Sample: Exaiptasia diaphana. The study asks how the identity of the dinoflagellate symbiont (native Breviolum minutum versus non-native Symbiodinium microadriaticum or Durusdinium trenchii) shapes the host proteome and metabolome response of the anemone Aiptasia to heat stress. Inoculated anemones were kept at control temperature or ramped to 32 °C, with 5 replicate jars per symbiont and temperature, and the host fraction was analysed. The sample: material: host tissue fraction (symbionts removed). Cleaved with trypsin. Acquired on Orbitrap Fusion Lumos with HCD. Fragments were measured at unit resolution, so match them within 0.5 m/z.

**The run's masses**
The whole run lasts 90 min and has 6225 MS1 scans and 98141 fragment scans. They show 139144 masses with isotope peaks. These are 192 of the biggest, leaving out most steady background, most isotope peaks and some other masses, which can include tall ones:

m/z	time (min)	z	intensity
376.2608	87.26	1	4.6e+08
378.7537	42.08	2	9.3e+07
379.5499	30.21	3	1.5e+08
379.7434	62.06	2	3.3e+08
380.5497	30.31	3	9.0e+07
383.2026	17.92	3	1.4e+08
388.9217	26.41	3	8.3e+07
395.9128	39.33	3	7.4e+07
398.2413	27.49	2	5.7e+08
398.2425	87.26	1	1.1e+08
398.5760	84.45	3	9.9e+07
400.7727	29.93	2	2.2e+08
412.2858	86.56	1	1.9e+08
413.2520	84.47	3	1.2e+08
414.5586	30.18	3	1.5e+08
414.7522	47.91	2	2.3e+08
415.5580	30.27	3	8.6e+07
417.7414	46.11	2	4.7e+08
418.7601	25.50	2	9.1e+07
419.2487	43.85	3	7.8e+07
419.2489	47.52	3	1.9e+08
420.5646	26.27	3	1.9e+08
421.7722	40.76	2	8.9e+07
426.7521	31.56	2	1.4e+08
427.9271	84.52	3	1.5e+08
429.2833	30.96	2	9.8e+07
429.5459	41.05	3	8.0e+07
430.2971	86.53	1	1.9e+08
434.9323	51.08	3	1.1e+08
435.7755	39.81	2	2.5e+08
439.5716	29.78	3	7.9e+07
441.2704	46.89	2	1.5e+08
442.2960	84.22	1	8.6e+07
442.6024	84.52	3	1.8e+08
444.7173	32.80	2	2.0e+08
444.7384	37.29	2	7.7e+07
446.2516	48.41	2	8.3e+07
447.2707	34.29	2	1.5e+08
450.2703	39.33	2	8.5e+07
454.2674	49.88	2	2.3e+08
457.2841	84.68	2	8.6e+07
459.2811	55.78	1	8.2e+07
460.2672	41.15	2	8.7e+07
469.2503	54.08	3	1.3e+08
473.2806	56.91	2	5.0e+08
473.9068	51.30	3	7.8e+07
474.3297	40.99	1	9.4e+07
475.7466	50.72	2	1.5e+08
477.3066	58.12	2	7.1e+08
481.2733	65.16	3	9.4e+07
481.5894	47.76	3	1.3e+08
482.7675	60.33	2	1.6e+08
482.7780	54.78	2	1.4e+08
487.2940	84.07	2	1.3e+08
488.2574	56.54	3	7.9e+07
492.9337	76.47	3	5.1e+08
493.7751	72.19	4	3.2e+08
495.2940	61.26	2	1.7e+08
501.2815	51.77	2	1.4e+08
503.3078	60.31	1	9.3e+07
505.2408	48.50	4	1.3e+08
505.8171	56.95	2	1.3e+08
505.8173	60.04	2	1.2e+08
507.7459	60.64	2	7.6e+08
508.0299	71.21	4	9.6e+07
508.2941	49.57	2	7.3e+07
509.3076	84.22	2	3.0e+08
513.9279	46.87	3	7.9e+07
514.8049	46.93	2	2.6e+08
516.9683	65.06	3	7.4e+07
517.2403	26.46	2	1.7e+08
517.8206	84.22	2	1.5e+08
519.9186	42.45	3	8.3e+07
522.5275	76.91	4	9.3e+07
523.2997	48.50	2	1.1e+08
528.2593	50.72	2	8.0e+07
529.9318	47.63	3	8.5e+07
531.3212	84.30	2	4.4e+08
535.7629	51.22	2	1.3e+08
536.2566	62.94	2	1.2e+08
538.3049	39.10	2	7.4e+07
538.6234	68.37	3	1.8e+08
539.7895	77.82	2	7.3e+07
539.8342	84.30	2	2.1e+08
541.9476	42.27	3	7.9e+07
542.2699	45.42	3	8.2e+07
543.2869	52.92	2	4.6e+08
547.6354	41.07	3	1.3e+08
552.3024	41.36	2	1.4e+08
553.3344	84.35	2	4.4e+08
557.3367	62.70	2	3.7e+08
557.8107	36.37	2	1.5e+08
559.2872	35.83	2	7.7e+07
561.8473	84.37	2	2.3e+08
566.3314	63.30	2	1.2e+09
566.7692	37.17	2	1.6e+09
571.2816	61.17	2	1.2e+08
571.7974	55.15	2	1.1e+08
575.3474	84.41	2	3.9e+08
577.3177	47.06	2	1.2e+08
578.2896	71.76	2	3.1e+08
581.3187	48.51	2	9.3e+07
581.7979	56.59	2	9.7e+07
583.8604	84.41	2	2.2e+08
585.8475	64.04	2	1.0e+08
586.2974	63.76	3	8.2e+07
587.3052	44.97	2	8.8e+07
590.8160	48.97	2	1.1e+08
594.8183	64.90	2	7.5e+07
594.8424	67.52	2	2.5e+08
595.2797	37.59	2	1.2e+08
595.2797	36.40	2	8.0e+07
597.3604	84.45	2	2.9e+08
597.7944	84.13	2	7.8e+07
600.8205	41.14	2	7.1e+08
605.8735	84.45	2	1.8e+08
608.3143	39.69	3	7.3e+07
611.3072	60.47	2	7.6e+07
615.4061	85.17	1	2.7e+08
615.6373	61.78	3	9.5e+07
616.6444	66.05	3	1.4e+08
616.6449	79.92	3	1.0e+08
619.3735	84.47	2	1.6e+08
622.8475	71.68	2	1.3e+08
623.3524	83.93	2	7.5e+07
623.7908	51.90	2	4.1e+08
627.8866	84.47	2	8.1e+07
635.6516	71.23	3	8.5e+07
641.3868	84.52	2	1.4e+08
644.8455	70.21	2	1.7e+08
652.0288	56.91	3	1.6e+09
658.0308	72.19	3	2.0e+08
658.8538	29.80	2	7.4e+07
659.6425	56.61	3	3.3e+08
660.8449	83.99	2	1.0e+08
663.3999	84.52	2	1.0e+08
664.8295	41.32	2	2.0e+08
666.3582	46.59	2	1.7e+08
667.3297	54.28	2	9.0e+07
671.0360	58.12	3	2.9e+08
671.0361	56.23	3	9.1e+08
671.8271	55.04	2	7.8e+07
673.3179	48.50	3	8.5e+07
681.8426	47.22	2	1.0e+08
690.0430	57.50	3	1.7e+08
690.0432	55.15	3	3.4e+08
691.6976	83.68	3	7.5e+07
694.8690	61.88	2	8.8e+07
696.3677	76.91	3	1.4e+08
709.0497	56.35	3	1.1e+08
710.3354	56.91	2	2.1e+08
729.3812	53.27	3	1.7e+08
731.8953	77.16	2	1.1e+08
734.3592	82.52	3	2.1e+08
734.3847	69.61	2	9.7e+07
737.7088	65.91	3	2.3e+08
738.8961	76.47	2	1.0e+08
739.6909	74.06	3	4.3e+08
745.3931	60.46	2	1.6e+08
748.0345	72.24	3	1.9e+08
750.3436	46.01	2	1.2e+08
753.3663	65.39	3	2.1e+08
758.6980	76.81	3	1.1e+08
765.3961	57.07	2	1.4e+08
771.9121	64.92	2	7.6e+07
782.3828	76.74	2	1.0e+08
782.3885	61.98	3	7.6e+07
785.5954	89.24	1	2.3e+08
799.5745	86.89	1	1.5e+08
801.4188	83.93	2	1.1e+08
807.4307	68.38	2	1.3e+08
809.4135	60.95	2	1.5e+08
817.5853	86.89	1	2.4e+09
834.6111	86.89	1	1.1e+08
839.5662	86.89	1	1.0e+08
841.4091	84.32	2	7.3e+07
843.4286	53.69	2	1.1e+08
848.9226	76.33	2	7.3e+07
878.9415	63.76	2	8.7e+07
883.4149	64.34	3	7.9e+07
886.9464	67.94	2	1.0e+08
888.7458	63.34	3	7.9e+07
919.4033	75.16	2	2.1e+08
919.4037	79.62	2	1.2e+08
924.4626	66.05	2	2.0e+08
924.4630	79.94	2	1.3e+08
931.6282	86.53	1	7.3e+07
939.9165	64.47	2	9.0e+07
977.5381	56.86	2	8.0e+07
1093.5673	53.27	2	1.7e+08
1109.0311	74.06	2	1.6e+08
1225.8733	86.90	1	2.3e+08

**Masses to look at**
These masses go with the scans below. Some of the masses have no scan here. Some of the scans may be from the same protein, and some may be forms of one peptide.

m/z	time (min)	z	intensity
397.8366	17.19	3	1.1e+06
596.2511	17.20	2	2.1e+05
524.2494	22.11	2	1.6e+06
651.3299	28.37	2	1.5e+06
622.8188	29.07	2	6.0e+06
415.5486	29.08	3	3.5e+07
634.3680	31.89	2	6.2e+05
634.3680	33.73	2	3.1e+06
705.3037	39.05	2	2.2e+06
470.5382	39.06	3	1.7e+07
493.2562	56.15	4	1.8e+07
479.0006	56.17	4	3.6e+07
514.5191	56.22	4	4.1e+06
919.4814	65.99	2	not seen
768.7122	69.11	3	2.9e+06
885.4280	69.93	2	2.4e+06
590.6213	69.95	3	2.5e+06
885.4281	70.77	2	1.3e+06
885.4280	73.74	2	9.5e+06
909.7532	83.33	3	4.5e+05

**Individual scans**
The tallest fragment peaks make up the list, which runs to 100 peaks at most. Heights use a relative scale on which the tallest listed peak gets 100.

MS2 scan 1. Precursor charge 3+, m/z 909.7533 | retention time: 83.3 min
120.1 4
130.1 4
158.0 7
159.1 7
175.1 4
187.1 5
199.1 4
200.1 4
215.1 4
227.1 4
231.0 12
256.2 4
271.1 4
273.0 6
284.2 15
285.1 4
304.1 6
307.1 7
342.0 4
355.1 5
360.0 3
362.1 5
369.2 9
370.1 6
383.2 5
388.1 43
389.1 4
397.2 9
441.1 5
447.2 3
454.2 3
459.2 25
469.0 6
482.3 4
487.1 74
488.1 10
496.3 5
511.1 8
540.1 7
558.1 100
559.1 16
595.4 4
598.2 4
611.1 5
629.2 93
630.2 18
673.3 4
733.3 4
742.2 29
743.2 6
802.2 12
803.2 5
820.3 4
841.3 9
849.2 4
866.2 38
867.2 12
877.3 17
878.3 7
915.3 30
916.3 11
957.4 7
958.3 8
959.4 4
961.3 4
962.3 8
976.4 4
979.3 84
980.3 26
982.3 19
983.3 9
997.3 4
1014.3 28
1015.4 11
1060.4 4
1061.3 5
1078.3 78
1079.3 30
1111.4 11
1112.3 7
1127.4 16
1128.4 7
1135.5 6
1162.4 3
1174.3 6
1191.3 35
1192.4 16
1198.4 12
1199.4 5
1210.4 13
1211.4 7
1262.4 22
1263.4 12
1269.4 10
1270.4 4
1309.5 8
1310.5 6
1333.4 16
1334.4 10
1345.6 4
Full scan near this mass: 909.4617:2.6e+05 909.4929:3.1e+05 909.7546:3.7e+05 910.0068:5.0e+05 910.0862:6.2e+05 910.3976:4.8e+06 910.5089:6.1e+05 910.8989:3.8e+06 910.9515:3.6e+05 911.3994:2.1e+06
Fragment annotation: Imm-F at 120.1; y1 at 175.1; a2 at 187.1; b2 at 215.1; y2 at 304.1; b3 at 362.1; y7 at 733.3; y8-H2O at 802.2; y8-H2O 13C at 803.2; y8 at 820.3; y9 at 877.3; y9 13C at 878.3; y10-H2O at 958.3; y10-H2O 13C at 959.4; y20++ at 1127.4; y11 at 1162.4
Peptide call: DVFILSTDDHC[Carbamidomethyl]YVWVGSGASVDER
Assignment confidence: high, 90%
Protein: Gelsolin-like domain-containing protein (A0A913XQD5)

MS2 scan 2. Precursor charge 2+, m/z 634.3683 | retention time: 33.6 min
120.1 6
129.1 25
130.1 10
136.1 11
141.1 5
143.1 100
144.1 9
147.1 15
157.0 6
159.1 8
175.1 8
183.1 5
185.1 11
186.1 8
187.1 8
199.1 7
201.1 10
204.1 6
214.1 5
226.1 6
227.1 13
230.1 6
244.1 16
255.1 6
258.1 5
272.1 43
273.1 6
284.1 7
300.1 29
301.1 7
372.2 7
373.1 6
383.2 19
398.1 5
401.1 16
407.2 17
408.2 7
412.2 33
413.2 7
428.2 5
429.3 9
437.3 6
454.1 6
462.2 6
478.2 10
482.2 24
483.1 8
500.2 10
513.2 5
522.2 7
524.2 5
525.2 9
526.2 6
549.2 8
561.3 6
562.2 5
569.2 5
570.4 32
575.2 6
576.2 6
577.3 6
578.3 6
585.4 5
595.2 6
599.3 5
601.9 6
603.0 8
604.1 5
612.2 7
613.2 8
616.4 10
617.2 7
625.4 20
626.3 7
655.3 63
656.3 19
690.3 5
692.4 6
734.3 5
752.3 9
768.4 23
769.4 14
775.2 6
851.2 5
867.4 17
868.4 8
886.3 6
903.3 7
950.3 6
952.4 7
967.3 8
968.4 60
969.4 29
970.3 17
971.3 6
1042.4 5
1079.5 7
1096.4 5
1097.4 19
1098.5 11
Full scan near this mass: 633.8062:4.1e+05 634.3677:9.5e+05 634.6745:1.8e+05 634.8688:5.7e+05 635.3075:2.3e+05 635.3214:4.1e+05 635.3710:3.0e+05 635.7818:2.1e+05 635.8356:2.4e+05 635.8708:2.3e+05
Fragment annotation: y1-H2O at 129.1; a1 at 143.1; y1 at 147.1; y2-H2O at 226.1; y2-NH3 at 227.1; y2 at 244.1; a2 at 272.1; b2 at 300.1; y3 at 372.2; b3-H2O at 383.2; b3 at 401.1; y4-NH3 at 412.2; y4-NH3 13C at 413.2; y4 at 429.3; b4-H2O at 482.2; b4-H2O 13C at 483.1; b4 at 500.2; b5-H2O at 595.2; b5 at 613.2; parent-H2O++ at 625.4; y6 at 655.3; y6 13C at 656.3; b6-H2O at 692.4; y7 at 768.4; y7 13C at 769.4; y8 at 867.4; y8 13C at 868.4; y9 at 968.4; y9 13C at 969.4; y10-H2O at 1079.5; y10 at 1097.4; y10 13C at 1098.5
Peptide call: [Carbamidomethyl]-LETVIPEGKPK
Assignment confidence: moderate, 75%
Next best: LE[Carbamidomethyl]TVIPEGKPK, very low, 5%; none of these, very low, 20%
These differ only in where the modification sits.
Protein: Gelsolin-like domain-containing protein (A0A913XQD5), if the peptide is right

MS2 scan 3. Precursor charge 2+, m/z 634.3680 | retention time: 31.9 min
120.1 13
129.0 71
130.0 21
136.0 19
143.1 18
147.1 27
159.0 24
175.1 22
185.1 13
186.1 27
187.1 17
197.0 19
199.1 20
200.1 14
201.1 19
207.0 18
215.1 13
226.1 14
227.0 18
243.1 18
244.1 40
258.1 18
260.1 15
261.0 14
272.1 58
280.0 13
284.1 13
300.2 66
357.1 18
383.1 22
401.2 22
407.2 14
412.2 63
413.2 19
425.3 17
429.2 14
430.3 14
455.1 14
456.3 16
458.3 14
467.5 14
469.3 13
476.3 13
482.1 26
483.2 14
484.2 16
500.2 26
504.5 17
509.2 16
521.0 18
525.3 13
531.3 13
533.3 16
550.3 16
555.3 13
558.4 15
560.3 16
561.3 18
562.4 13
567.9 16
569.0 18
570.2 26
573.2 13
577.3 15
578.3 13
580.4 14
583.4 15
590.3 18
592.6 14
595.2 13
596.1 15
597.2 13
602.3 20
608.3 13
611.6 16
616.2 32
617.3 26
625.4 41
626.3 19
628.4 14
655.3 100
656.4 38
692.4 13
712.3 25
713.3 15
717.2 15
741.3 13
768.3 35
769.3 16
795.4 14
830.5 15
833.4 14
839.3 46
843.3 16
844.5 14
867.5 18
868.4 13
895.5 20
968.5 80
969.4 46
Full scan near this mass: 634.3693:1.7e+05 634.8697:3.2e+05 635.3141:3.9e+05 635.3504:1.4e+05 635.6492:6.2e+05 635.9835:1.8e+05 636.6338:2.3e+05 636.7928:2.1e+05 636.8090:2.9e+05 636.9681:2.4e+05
Fragment annotation: y1-H2O at 129.0; y1 at 147.1; y2-H2O at 226.1; y2-NH3 at 227.0; y2 at 244.1; a2 at 272.1; b2 at 300.2; b3-H2O at 383.1; b3 at 401.2; y4-NH3 at 412.2; y4-NH3 13C at 413.2; y4 at 429.2; b4-H2O at 482.1; b4 at 500.2; parent-H2O++ at 625.4; y6 at 655.3; y6 13C at 656.4; y7 at 768.3; y7 13C at 769.3; b7 at 839.3; y8 at 867.5; y9 at 968.5; y9 13C at 969.4
Peptide call: LE[Carbamidomethyl]TVIPEGKPK
Assignment confidence: low, 55%
Next best: [Carbamidomethyl]-LETVIPEGKPK, very low, 20%; none of these, very low, 25%
These differ only in where the modification sits.
Protein: Gelsolin-like domain-containing protein (A0A913XQD5), if the peptide is right

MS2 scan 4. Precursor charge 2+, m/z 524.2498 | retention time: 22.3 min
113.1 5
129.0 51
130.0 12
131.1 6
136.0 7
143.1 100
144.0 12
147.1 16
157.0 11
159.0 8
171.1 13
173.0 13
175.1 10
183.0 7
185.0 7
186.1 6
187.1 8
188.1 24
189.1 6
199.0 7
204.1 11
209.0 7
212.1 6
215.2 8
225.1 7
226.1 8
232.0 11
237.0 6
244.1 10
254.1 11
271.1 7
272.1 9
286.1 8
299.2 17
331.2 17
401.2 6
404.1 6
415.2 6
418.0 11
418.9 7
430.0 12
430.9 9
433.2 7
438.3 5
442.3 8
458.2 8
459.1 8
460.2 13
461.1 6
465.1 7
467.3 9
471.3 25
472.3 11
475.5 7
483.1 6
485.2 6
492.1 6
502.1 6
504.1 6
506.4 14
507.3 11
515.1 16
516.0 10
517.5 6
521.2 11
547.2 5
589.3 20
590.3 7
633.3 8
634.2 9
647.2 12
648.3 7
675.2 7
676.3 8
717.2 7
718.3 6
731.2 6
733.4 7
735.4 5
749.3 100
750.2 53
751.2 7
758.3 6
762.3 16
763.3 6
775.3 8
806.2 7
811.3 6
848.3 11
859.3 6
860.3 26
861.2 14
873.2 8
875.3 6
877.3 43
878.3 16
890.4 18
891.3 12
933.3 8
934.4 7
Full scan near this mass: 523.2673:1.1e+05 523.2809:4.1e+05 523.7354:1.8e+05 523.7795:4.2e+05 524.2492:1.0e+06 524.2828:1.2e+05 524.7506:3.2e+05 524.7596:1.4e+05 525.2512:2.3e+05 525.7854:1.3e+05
Fragment annotation: a1 at 143.1; y1-H2O at 157.0; b1 at 171.1; y1 at 175.1; y2-NH3 at 215.2; y2 at 232.0; a2 at 271.1; b2 at 299.2; y3 at 331.2; y4 at 460.2; y4 13C at 461.1; parent-H2O++ at 515.1; y5 at 589.3; y5 13C at 590.3; b5 at 717.2; y6-H2O at 731.2; y6 at 749.3; y6 13C at 750.2; y7-H2O at 859.3; y7-NH3 at 860.3; y7-NH3 13C at 861.2; b7 at 873.2; y7 at 877.3; y7 13C at 878.3
Peptide call: [Carbamidomethyl]-LQC[Carbamidomethyl]EEVGR
Assignment confidence: moderate, 75%
Next best: none of these, very low, 25%
Protein: Gelsolin-like domain-containing protein (A0A913XQD5), if the peptide is right

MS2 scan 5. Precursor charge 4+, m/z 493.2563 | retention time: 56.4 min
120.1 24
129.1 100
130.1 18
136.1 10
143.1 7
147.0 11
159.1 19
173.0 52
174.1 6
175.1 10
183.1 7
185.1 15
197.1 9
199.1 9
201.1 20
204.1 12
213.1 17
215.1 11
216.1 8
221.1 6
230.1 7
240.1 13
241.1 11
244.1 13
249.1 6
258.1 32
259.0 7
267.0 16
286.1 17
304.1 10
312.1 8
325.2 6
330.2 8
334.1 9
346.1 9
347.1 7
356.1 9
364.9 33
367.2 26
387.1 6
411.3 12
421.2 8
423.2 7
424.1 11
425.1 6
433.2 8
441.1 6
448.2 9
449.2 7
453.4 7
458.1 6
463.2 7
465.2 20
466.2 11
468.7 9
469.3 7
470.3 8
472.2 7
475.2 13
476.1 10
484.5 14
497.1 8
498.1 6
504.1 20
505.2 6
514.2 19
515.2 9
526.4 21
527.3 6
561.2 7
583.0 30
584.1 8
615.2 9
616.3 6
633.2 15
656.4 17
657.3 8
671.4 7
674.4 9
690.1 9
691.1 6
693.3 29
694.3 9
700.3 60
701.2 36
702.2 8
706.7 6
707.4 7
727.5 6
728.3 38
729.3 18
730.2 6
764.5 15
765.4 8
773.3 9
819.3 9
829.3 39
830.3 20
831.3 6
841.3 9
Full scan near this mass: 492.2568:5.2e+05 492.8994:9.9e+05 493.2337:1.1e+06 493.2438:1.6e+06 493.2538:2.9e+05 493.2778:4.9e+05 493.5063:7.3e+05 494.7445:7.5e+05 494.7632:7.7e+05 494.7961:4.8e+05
Fragment annotation: Imm-F at 120.1; a2 at 173.0; y1 at 175.1; b2 at 201.1; b3-H2O at 312.1; b3 at 330.2; y3 at 497.1; y8++ at 526.4; y9++ at 583.0; y10++ at 656.4; y5 at 693.3; y5 13C at 694.3; b13-H2O++ at 728.3; y12++ at 764.5
Peptide call: TVELDTFLDDKPVQH[Carbamidomethyl]R
Assignment confidence: moderate, 75%
Next best: none of these, very low, 25%
Protein: Gelsolin-like domain-containing protein (A0A913XQD5), if the peptide is right

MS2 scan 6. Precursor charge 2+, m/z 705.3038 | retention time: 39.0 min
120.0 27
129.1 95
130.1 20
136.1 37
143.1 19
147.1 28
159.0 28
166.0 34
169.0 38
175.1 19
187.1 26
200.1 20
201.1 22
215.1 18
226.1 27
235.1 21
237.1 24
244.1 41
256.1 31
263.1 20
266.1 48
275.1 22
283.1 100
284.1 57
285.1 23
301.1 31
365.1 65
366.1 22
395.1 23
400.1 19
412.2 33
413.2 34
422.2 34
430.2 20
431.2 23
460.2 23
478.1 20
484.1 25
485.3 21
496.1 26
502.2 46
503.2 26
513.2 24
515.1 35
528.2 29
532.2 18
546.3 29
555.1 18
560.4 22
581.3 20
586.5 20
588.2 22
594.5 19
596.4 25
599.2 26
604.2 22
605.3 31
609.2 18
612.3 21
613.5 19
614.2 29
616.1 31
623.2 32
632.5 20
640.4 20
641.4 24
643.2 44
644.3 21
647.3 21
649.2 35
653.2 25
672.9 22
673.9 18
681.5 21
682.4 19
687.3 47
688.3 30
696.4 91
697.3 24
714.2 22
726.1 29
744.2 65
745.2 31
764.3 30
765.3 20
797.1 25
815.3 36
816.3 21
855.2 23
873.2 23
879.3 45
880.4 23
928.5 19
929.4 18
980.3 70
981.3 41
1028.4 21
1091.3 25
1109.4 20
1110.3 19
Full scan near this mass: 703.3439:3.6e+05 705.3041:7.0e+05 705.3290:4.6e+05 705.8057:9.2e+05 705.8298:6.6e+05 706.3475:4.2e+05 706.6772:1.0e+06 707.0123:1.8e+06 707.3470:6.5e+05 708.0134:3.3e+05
Fragment annotation: Imm-F at 120.0; a2 at 159.0; y1 at 166.0; b2-H2O at 169.0; b2 at 187.1; y2 at 237.1; b3-H2O at 283.1; b3 at 301.1; y3 at 365.1; y3 13C at 366.1; b4 at 430.2; y4 at 502.2; b5-H2O at 513.2; y9++ at 555.1; y10++ at 612.3; y5 at 649.2; parent-H2O++ at 696.4; y6 at 764.3; y7 at 879.3; y7 13C at 880.4; y8 at 980.3; y8 13C at 981.3; y9 at 1109.4
Peptide call: EGNETDDFHKAF
Assignment confidence: very high, 99%
Protein: Gelsolin-like domain-containing protein (A0A913XQD5)

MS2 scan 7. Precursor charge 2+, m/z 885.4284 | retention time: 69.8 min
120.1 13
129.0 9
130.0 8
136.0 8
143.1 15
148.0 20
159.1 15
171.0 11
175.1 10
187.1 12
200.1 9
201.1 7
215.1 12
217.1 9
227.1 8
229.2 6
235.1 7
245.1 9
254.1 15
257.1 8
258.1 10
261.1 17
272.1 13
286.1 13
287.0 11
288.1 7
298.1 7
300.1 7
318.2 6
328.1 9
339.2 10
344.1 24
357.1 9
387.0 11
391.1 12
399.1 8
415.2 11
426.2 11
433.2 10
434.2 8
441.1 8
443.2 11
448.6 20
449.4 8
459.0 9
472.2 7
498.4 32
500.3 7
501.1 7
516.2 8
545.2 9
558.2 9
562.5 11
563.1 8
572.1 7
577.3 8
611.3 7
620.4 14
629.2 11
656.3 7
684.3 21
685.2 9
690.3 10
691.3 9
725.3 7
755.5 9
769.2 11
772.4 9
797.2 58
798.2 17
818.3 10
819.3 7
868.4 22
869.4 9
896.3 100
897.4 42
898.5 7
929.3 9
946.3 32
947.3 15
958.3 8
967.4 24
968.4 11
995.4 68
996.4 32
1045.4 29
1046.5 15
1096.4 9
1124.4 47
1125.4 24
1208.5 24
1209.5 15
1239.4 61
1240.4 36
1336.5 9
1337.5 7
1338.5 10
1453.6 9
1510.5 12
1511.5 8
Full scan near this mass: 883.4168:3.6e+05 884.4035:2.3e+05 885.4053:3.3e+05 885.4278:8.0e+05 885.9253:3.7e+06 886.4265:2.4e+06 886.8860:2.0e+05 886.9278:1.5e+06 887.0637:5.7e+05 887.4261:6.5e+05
Fragment annotation: Imm-Y at 136.0; y1 at 175.1; b2-H2O at 217.1; b2 at 235.1; y2-H2O at 286.1; y3 at 391.1; b5-NH3 at 545.2; y4 at 577.3; y5 at 690.3; b6 at 725.3; y6 at 818.3; y7-NH3 at 929.3; y7 at 946.3; y7 13C at 947.3; y8 at 1045.4; y8 13C at 1046.5; y9 at 1208.5; y9 13C at 1209.5; y10 at 1336.5; y10 13C at 1337.5
Peptide call: FSAQQYVQQLE[Carbamidomethyl]SER
Assignment confidence: very low, 25%
Next best: FSAQQYVQQLESE[Carbamidomethyl]R, very low, 15%; none of these, low, 60%
These differ only in where the modification sits.
Protein: Gelsolin-like domain-containing protein (A0A913XQD5), if the peptide is right

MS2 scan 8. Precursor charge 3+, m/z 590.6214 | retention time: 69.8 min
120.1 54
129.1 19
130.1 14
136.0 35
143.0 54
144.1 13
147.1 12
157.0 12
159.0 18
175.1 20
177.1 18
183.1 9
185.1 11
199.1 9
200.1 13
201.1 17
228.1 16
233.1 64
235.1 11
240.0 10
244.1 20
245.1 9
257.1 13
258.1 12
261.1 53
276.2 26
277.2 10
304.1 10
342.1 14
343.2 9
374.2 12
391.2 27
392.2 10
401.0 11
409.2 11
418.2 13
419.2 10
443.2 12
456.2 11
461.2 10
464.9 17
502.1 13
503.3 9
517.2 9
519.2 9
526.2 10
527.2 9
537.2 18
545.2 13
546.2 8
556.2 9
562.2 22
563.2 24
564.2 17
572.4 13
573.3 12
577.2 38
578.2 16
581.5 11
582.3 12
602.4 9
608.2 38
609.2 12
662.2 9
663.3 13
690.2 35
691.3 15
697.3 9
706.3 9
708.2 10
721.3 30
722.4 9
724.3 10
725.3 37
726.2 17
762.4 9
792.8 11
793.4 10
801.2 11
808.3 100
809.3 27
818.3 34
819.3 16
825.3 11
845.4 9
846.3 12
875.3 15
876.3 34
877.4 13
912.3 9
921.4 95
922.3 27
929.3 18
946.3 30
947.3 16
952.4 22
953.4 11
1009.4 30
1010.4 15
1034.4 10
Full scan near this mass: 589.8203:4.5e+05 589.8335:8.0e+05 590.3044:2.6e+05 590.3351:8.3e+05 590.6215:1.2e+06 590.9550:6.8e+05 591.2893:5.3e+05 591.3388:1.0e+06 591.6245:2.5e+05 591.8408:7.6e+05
Fragment annotation: Imm-F at 120.1; Imm-Y at 136.0; y1-H2O at 157.0; y1 at 175.1; b2 at 235.1; y2 at 304.1; y3 at 391.2; y3 13C at 392.2; b5-NH3 at 545.2; b5 at 562.2; y4 at 577.2; y4 13C at 578.2; y5 or b11++ at 690.2; a6 at 697.3; b6 at 725.3; b6 13C at 726.2; y6 at 818.3; y6 13C at 819.3; y7 at 946.3; y7 13C at 947.3; b8 at 952.4; b8 13C at 953.4
Peptide call: FSAQQYVQQLE[Carbamidomethyl]SER
Assignment confidence: moderate, 75%
Next best: none of these, very low, 25%
Protein: Gelsolin-like domain-containing protein (A0A913XQD5), if the peptide is right

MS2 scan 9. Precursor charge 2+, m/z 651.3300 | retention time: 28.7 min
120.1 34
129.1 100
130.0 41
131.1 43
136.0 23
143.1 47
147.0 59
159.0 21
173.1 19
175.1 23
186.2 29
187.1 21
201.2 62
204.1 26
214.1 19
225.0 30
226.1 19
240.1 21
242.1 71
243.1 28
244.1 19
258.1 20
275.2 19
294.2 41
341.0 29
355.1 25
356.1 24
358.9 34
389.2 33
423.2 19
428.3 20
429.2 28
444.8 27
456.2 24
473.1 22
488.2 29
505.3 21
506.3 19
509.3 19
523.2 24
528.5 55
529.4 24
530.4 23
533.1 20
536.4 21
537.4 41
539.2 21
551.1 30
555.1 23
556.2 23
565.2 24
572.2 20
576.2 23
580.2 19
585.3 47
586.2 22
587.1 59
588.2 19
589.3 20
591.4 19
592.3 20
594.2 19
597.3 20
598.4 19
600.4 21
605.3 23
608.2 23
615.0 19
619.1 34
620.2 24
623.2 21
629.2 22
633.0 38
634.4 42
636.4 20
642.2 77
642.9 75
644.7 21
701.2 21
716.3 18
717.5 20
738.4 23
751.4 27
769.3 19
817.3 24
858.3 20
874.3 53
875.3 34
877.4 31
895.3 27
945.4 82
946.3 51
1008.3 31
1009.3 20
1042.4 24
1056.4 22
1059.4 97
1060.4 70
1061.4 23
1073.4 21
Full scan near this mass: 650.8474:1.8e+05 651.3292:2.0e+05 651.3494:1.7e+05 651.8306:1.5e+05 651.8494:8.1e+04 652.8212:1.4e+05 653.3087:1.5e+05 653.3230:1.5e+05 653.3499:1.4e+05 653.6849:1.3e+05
Fragment annotation: Imm-F at 120.1; y1-H2O at 129.1; y1 at 147.0; a2 at 201.2; y2 at 294.2; y3-H2O at 389.2; y7++ at 444.8; y9++ at 537.4; b5 at 551.1; y5 at 565.2; y10++ at 587.1; parent-H2O++ at 642.2; y6 at 751.4; b8 at 895.3; y8 at 945.4; y8 13C at 946.3; b9 at 1008.3; b9 13C at 1009.3; y9 at 1073.4
Peptide call: EVQGHE[Carbamidomethyl]SALFK
Assignment confidence: moderate, 65%
Next best: EVQGH[Carbamidomethyl]ESALFK, very low, 10%; none of these, very low, 25%
These differ only in where the modification sits.
Protein: Gelsolin-like domain-containing protein (A0A913XQD5), if the peptide is right

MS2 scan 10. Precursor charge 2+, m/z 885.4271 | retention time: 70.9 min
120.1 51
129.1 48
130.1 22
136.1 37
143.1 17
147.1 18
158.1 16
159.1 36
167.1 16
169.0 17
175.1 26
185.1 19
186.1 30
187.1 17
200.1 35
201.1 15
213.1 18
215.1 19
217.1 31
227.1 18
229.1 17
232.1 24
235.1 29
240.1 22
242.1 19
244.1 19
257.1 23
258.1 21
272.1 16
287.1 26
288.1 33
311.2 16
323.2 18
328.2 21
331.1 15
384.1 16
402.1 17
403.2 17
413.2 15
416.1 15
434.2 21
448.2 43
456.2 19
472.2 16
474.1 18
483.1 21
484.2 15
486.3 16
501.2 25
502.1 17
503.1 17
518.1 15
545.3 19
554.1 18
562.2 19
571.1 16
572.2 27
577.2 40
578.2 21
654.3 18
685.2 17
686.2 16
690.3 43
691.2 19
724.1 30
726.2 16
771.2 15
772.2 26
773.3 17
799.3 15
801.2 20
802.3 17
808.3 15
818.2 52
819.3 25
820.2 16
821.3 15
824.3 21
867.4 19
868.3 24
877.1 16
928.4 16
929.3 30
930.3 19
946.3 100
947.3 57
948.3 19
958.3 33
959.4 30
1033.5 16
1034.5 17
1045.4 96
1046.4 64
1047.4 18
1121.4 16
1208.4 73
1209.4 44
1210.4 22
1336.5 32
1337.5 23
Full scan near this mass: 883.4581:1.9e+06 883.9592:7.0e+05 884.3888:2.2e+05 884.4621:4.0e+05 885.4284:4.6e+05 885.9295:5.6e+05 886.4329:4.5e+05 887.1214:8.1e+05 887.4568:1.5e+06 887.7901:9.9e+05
Fragment annotation: Imm-Y at 136.1; y1 at 175.1; b2 at 235.1; b3-H2O at 288.1; b4-H2O at 416.1; b4 at 434.2; y3 at 448.2; b5 at 562.2; y4 at 577.2; y5 at 690.3; y5 13C at 691.2; y6-NH3 at 801.2; y6 at 818.2; y6 13C at 819.3; b7 at 824.3; y7-H2O at 928.4; y7-NH3 at 929.3; y7-NH3 13C at 930.3; y7 at 946.3; y7 13C at 947.3; y8 at 1045.4; y8 13C at 1046.4; y9 at 1208.4; y9 13C at 1209.4; y10 at 1336.5; y10 13C at 1337.5
Peptide call: FSAQQYVQQLESE[Carbamidomethyl]R
Assignment confidence: moderate, 70%
Next best: none of these, very low, 30%
Protein: Gelsolin-like domain-containing protein (A0A913XQD5), if the peptide is right

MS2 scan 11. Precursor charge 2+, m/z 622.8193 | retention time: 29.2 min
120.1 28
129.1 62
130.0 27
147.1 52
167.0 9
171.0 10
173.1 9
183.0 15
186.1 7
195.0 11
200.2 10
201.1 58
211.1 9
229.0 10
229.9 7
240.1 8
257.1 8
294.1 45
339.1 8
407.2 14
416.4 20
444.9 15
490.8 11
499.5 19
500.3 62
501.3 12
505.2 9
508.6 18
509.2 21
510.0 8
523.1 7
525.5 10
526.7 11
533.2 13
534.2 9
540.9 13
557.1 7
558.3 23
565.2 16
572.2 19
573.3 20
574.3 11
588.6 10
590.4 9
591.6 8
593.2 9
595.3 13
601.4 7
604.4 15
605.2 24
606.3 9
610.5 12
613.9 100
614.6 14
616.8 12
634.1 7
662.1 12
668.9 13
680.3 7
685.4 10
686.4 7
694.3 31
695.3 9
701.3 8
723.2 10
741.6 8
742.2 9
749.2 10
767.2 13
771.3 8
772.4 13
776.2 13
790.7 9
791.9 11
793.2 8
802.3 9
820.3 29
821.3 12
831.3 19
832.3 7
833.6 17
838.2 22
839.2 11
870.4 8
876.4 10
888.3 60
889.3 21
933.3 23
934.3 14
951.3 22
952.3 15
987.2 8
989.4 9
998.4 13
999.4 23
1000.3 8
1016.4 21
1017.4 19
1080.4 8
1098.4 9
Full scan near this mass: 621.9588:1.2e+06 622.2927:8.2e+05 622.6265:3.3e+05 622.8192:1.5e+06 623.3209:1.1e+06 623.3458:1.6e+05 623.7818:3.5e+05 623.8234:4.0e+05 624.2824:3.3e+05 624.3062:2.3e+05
Fragment annotation: Imm-F at 120.1; y1-H2O at 129.1; y1 at 147.1; a2 at 201.1; b2-H2O at 211.1; b2 at 229.0; y2 at 294.1; b3-H2O at 339.1; y3 at 407.2; a5 at 523.1; b5-H2O at 533.2; y10++ at 558.3; y5 at 565.2; parent-H2O++ at 613.9; b6-H2O at 662.1; b6 at 680.3; y6 at 694.3; y6 13C at 695.3; b7-H2O at 749.2; b7 at 767.2; y7 at 831.3; y7 13C at 832.3; b8 at 838.2; b8 13C at 839.2; y8-H2O at 870.4; y8 at 888.3; y8 13C at 889.3; b9-H2O at 933.3; b9 at 951.3; b9 13C at 952.3; y9-NH3 at 999.4; y9-NH3 13C at 1000.3; y9 at 1016.4; b10-H2O at 1080.4; b10 at 1098.4
Peptide call: EVQGHESALFK
Assignment confidence: very high, 99%
Protein: Gelsolin-like domain-containing protein (A0A913XQD5)

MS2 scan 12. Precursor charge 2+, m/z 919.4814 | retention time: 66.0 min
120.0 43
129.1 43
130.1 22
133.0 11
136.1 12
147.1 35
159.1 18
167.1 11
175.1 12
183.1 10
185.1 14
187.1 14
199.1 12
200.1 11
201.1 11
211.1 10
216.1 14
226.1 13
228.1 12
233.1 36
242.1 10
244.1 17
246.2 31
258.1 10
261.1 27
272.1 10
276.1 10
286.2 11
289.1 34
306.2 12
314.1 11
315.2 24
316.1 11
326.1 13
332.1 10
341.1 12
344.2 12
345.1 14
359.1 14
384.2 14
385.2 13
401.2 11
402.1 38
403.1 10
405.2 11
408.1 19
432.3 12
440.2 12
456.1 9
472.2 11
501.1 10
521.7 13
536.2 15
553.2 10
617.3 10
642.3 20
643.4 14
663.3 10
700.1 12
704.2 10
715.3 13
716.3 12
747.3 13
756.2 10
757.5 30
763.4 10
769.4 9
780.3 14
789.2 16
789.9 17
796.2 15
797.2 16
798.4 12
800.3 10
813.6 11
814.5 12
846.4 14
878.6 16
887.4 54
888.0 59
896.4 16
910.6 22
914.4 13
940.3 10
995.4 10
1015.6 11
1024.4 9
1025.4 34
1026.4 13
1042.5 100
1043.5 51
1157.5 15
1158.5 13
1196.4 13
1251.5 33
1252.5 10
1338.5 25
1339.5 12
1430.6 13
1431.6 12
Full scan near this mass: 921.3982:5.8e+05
Fragment annotation: y1-H2O at 129.1; y1 at 147.1; y2-H2O at 228.1; a2 at 233.1; y2 at 246.2; b2 at 261.1; y3 at 345.1; b3 at 408.1; y4 at 432.3; y6 at 642.3; b6-H2O at 663.3; b7 at 796.2; parent-H2O++ at 910.6; y9 at 1042.5; y9 13C at 1043.5; y10 at 1157.5; y10 13C at 1158.5; b10 at 1196.4; y13 at 1430.6; y13 13C at 1431.6
Peptide call: FLM[Oxidation]GSEDPFRPISVVK
Assignment confidence: very high, 99%
Protein: Gelsolin-like domain-containing protein (A0A913XQD5)

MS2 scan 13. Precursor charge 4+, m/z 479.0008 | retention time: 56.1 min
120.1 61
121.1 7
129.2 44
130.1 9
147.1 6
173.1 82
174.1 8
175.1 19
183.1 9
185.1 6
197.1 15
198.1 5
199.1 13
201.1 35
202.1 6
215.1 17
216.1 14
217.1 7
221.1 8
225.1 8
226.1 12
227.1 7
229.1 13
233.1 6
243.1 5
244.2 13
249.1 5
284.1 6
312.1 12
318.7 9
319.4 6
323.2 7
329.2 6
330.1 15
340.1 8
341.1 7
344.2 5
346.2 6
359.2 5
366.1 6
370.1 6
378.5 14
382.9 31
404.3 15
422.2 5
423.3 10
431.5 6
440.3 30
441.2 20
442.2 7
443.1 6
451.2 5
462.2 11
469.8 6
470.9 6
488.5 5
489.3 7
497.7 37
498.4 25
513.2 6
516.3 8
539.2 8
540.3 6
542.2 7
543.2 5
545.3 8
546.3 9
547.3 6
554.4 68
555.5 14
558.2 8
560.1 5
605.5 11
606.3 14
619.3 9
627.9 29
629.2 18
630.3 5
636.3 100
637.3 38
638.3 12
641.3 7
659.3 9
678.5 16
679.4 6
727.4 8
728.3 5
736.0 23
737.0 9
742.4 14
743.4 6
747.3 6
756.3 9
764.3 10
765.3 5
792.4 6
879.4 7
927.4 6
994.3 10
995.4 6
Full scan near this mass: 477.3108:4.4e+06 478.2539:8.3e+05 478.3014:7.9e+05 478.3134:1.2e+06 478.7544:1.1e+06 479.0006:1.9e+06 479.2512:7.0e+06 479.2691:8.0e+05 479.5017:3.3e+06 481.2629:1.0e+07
Fragment annotation: Imm-F at 120.1; a2 at 173.1; y1 at 175.1; b2-H2O at 183.1; b2 at 201.1; y2 at 312.1; y5++ at 318.7; b3 at 330.1; y6++ at 382.9; y3-H2O at 422.2; y3 at 440.3; y8++ at 497.7; y4 at 539.2; y9-H2O++ at 545.3; y9++ at 554.4; b5 at 558.2; y10++ at 627.9; y5 at 636.3; y5 13C at 637.3; b6-H2O at 641.3; b6 at 659.3; y11++ at 678.5; y12++ at 736.0; y6 at 764.3; y6 13C at 765.3; y7 at 879.4; y8 at 994.3; y8 13C at 995.4
Peptide call: TVELDTFLDDKPVQHR
Assignment confidence: very high, 99%
Protein: Gelsolin-like domain-containing protein (A0A913XQD5)

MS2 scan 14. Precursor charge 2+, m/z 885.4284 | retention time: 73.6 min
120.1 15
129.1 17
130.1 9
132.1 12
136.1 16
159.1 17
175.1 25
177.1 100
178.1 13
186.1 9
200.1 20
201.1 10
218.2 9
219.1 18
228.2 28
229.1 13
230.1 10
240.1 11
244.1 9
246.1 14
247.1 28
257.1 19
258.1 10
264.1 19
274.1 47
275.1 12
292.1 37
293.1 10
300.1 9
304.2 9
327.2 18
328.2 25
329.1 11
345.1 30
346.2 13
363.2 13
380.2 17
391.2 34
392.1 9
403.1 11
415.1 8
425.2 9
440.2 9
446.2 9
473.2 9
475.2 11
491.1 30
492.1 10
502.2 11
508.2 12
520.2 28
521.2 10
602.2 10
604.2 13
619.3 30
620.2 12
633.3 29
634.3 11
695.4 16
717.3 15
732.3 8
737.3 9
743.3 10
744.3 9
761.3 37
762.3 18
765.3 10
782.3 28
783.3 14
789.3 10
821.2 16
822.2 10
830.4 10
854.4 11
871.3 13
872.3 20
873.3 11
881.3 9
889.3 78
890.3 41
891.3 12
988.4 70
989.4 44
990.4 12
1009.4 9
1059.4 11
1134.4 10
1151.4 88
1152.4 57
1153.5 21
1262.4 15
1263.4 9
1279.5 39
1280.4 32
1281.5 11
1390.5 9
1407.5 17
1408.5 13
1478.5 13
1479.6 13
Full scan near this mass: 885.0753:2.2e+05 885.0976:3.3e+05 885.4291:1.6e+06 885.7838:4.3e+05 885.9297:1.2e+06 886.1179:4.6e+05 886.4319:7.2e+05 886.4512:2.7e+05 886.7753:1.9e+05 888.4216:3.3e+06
Fragment annotation: Imm-F at 120.1; Imm-Y at 136.1; y1 at 175.1; a1 at 177.1; a2 at 264.1; b2-H2O at 274.1; b2 at 292.1; y2 at 304.2; b3-H2O at 345.1; b3 at 363.2; y3 at 391.2; y3 13C at 392.1; b4-H2O at 473.2; b4 at 491.1; b4 13C at 492.1; y4 at 520.2; y4 13C at 521.2; b5-NH3 at 602.2; b5 at 619.3; b5 13C at 620.2; y5 at 633.3; y5 13C at 634.3; y6-H2O at 743.3; y6 at 761.3; y6 13C at 762.3; b6-NH3 at 765.3; b6 at 782.3; b6 13C at 783.3; b7 at 881.3; y7 at 889.3; y7 13C at 890.3; y8 at 988.4; y8 13C at 989.4; b8 at 1009.4; y9 at 1151.4; y9 13C at 1152.4; y10 at 1279.5; y10 13C at 1280.4; y11 at 1407.5; y11 13C at 1408.5; y12 at 1478.5; y12 13C at 1479.6
Peptide call: [Carbamidomethyl]-FSAQQYVQQLESER
Assignment confidence: very low, 35%
Next best: none of these, moderate, 65%
Protein: Gelsolin-like domain-containing protein (A0A913XQD5), if the peptide is right

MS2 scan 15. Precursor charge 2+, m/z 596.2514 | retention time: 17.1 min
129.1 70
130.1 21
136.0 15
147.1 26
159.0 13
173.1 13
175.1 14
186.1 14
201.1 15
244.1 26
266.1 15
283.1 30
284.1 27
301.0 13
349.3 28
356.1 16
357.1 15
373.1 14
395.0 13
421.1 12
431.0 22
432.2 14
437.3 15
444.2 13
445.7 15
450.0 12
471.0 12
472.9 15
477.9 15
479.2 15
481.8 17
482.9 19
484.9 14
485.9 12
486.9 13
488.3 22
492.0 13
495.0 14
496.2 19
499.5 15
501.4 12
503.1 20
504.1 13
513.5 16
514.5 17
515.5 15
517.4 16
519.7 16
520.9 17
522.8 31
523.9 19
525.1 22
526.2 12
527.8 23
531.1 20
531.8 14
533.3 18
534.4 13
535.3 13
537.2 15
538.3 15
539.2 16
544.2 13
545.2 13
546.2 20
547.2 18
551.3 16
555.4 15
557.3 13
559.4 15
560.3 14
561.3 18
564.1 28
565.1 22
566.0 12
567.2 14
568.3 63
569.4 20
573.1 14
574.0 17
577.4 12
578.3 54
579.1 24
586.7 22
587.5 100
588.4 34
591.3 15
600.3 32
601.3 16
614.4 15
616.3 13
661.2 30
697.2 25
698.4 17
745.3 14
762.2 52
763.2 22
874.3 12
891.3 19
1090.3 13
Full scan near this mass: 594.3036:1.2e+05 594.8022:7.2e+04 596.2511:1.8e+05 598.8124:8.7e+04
Relative to scan 6, the neutral mass is about 218.10 Da lighter. Shared peaks include scan 6's b3. Shifted by that mass: scan 6's y3 to 147.1 (y1 here), y6 to 546.2 (y4 here), y7 to 661.2 (y5 here), y8 to 762.2 (y6 here), y9 to 891.3 (y7 here).
Fragment annotation: y1-H2O at 129.1; y1 at 147.1; a2 at 159.0; y2-H2O at 266.1; b3-H2O at 283.1; b3 at 301.0; y8++ or a5 at 503.1; b5 at 531.1; y4 at 546.2; parent-H2O++ at 587.5; y5 at 661.2; y6-NH3 at 745.3; y6 at 762.2; y6 13C at 763.2; y7-NH3 at 874.3; y7 at 891.3
Peptide call: EGNETDDFHK
Assignment confidence: very high, 99%
Protein: Gelsolin-like domain-containing protein (A0A913XQD5)

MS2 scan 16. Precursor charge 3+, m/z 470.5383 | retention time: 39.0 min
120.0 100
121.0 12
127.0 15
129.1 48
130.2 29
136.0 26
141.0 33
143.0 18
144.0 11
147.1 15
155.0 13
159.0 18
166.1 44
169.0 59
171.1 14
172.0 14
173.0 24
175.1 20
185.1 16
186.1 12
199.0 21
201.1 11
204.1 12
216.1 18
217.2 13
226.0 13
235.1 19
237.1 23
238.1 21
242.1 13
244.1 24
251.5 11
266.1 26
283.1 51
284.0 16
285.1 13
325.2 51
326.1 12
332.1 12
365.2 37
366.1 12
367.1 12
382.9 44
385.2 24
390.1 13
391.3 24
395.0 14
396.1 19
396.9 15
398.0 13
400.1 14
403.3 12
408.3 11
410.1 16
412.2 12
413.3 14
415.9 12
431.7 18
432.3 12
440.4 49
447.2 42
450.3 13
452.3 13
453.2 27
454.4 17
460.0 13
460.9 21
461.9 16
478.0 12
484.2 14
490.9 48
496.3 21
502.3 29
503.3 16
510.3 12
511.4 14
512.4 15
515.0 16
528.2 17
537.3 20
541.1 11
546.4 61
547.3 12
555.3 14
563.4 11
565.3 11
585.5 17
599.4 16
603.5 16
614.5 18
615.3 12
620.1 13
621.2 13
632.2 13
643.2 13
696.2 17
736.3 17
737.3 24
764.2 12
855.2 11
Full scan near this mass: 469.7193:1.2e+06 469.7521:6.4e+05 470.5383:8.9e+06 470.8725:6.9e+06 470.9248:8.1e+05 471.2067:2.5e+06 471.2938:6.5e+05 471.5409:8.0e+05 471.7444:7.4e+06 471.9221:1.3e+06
Same neutral mass as scan 6, at another charge and at about the same time. Shared peaks include that scan's y1, y2, y3, y4, y6 and y9++.
Fragment annotation: Imm-F at 120.0; y1 at 166.1; b2-H2O at 169.0; y2 at 237.1; b3-H2O at 283.1; y5++ at 325.2; y3 at 365.2; y3 13C at 366.1; y6++ at 382.9; y7++ at 440.4; y8++ at 490.9; y4 at 502.3; y9++ at 555.3; y6 at 764.2
Peptide call: EGNETDDFHKAF
Assignment confidence: very high, 99%
Protein: Gelsolin-like domain-containing protein (A0A913XQD5)

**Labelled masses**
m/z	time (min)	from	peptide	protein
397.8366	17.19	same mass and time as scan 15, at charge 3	EGNETDDFHK	Gelsolin-like domain-containing protein (A0A913XQD5)
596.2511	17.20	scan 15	EGNETDDFHK	Gelsolin-like domain-containing protein (A0A913XQD5)
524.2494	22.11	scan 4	[Carbamidomethyl]-LQC[Carbamidomethyl]EEVGR (uncertain)	Gelsolin-like domain-containing protein (A0A913XQD5), if the peptide is right
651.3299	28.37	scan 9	EVQGHE[Carbamidomethyl]SALFK (uncertain)	Gelsolin-like domain-containing protein (A0A913XQD5), if the peptide is right
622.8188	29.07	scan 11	EVQGHESALFK	Gelsolin-like domain-containing protein (A0A913XQD5)
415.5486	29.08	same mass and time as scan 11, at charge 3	EVQGHESALFK	Gelsolin-like domain-containing protein (A0A913XQD5)
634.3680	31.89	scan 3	LE[Carbamidomethyl]TVIPEGKPK (uncertain)	Gelsolin-like domain-containing protein (A0A913XQD5), if the peptide is right
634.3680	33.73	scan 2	[Carbamidomethyl]-LETVIPEGKPK (uncertain)	Gelsolin-like domain-containing protein (A0A913XQD5), if the peptide is right
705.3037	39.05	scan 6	EGNETDDFHKAF	Gelsolin-like domain-containing protein (A0A913XQD5)
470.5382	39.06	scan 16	EGNETDDFHKAF	Gelsolin-like domain-containing protein (A0A913XQD5)
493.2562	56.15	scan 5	TVELDTFLDDKPVQH[Carbamidomethyl]R (uncertain)	Gelsolin-like domain-containing protein (A0A913XQD5), if the peptide is right
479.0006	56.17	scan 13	TVELDTFLDDKPVQHR	Gelsolin-like domain-containing protein (A0A913XQD5)
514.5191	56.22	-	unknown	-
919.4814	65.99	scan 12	FLM[Oxidation]GSEDPFRPISVVK	Gelsolin-like domain-containing protein (A0A913XQD5)
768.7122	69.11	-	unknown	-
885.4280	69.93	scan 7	FSAQQYVQQLE[Carbamidomethyl]SER (only a guess)	Gelsolin-like domain-containing protein (A0A913XQD5), if the peptide is right
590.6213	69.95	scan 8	FSAQQYVQQLE[Carbamidomethyl]SER (uncertain)	Gelsolin-like domain-containing protein (A0A913XQD5), if the peptide is right
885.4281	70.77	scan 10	FSAQQYVQQLESE[Carbamidomethyl]R (uncertain)	Gelsolin-like domain-containing protein (A0A913XQD5), if the peptide is right
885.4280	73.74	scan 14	[Carbamidomethyl]-FSAQQYVQQLESER (only a guess)	Gelsolin-like domain-containing protein (A0A913XQD5), if the peptide is right
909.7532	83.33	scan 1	DVFILSTDDHC[Carbamidomethyl]YVWVGSGASVDER	Gelsolin-like domain-containing protein (A0A913XQD5)

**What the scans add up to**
- Scans 1, 6, 11, 12, 13, 15 and 16: 6 peptides of Gelsolin-like domain-containing protein (A0A913XQD5). These scans cover residues 137-163, 332-355 and 365-392 of its 392 residues. Scans 2, 3, 4, 5, 7, 8, 9, 10 and 14 may belong here too.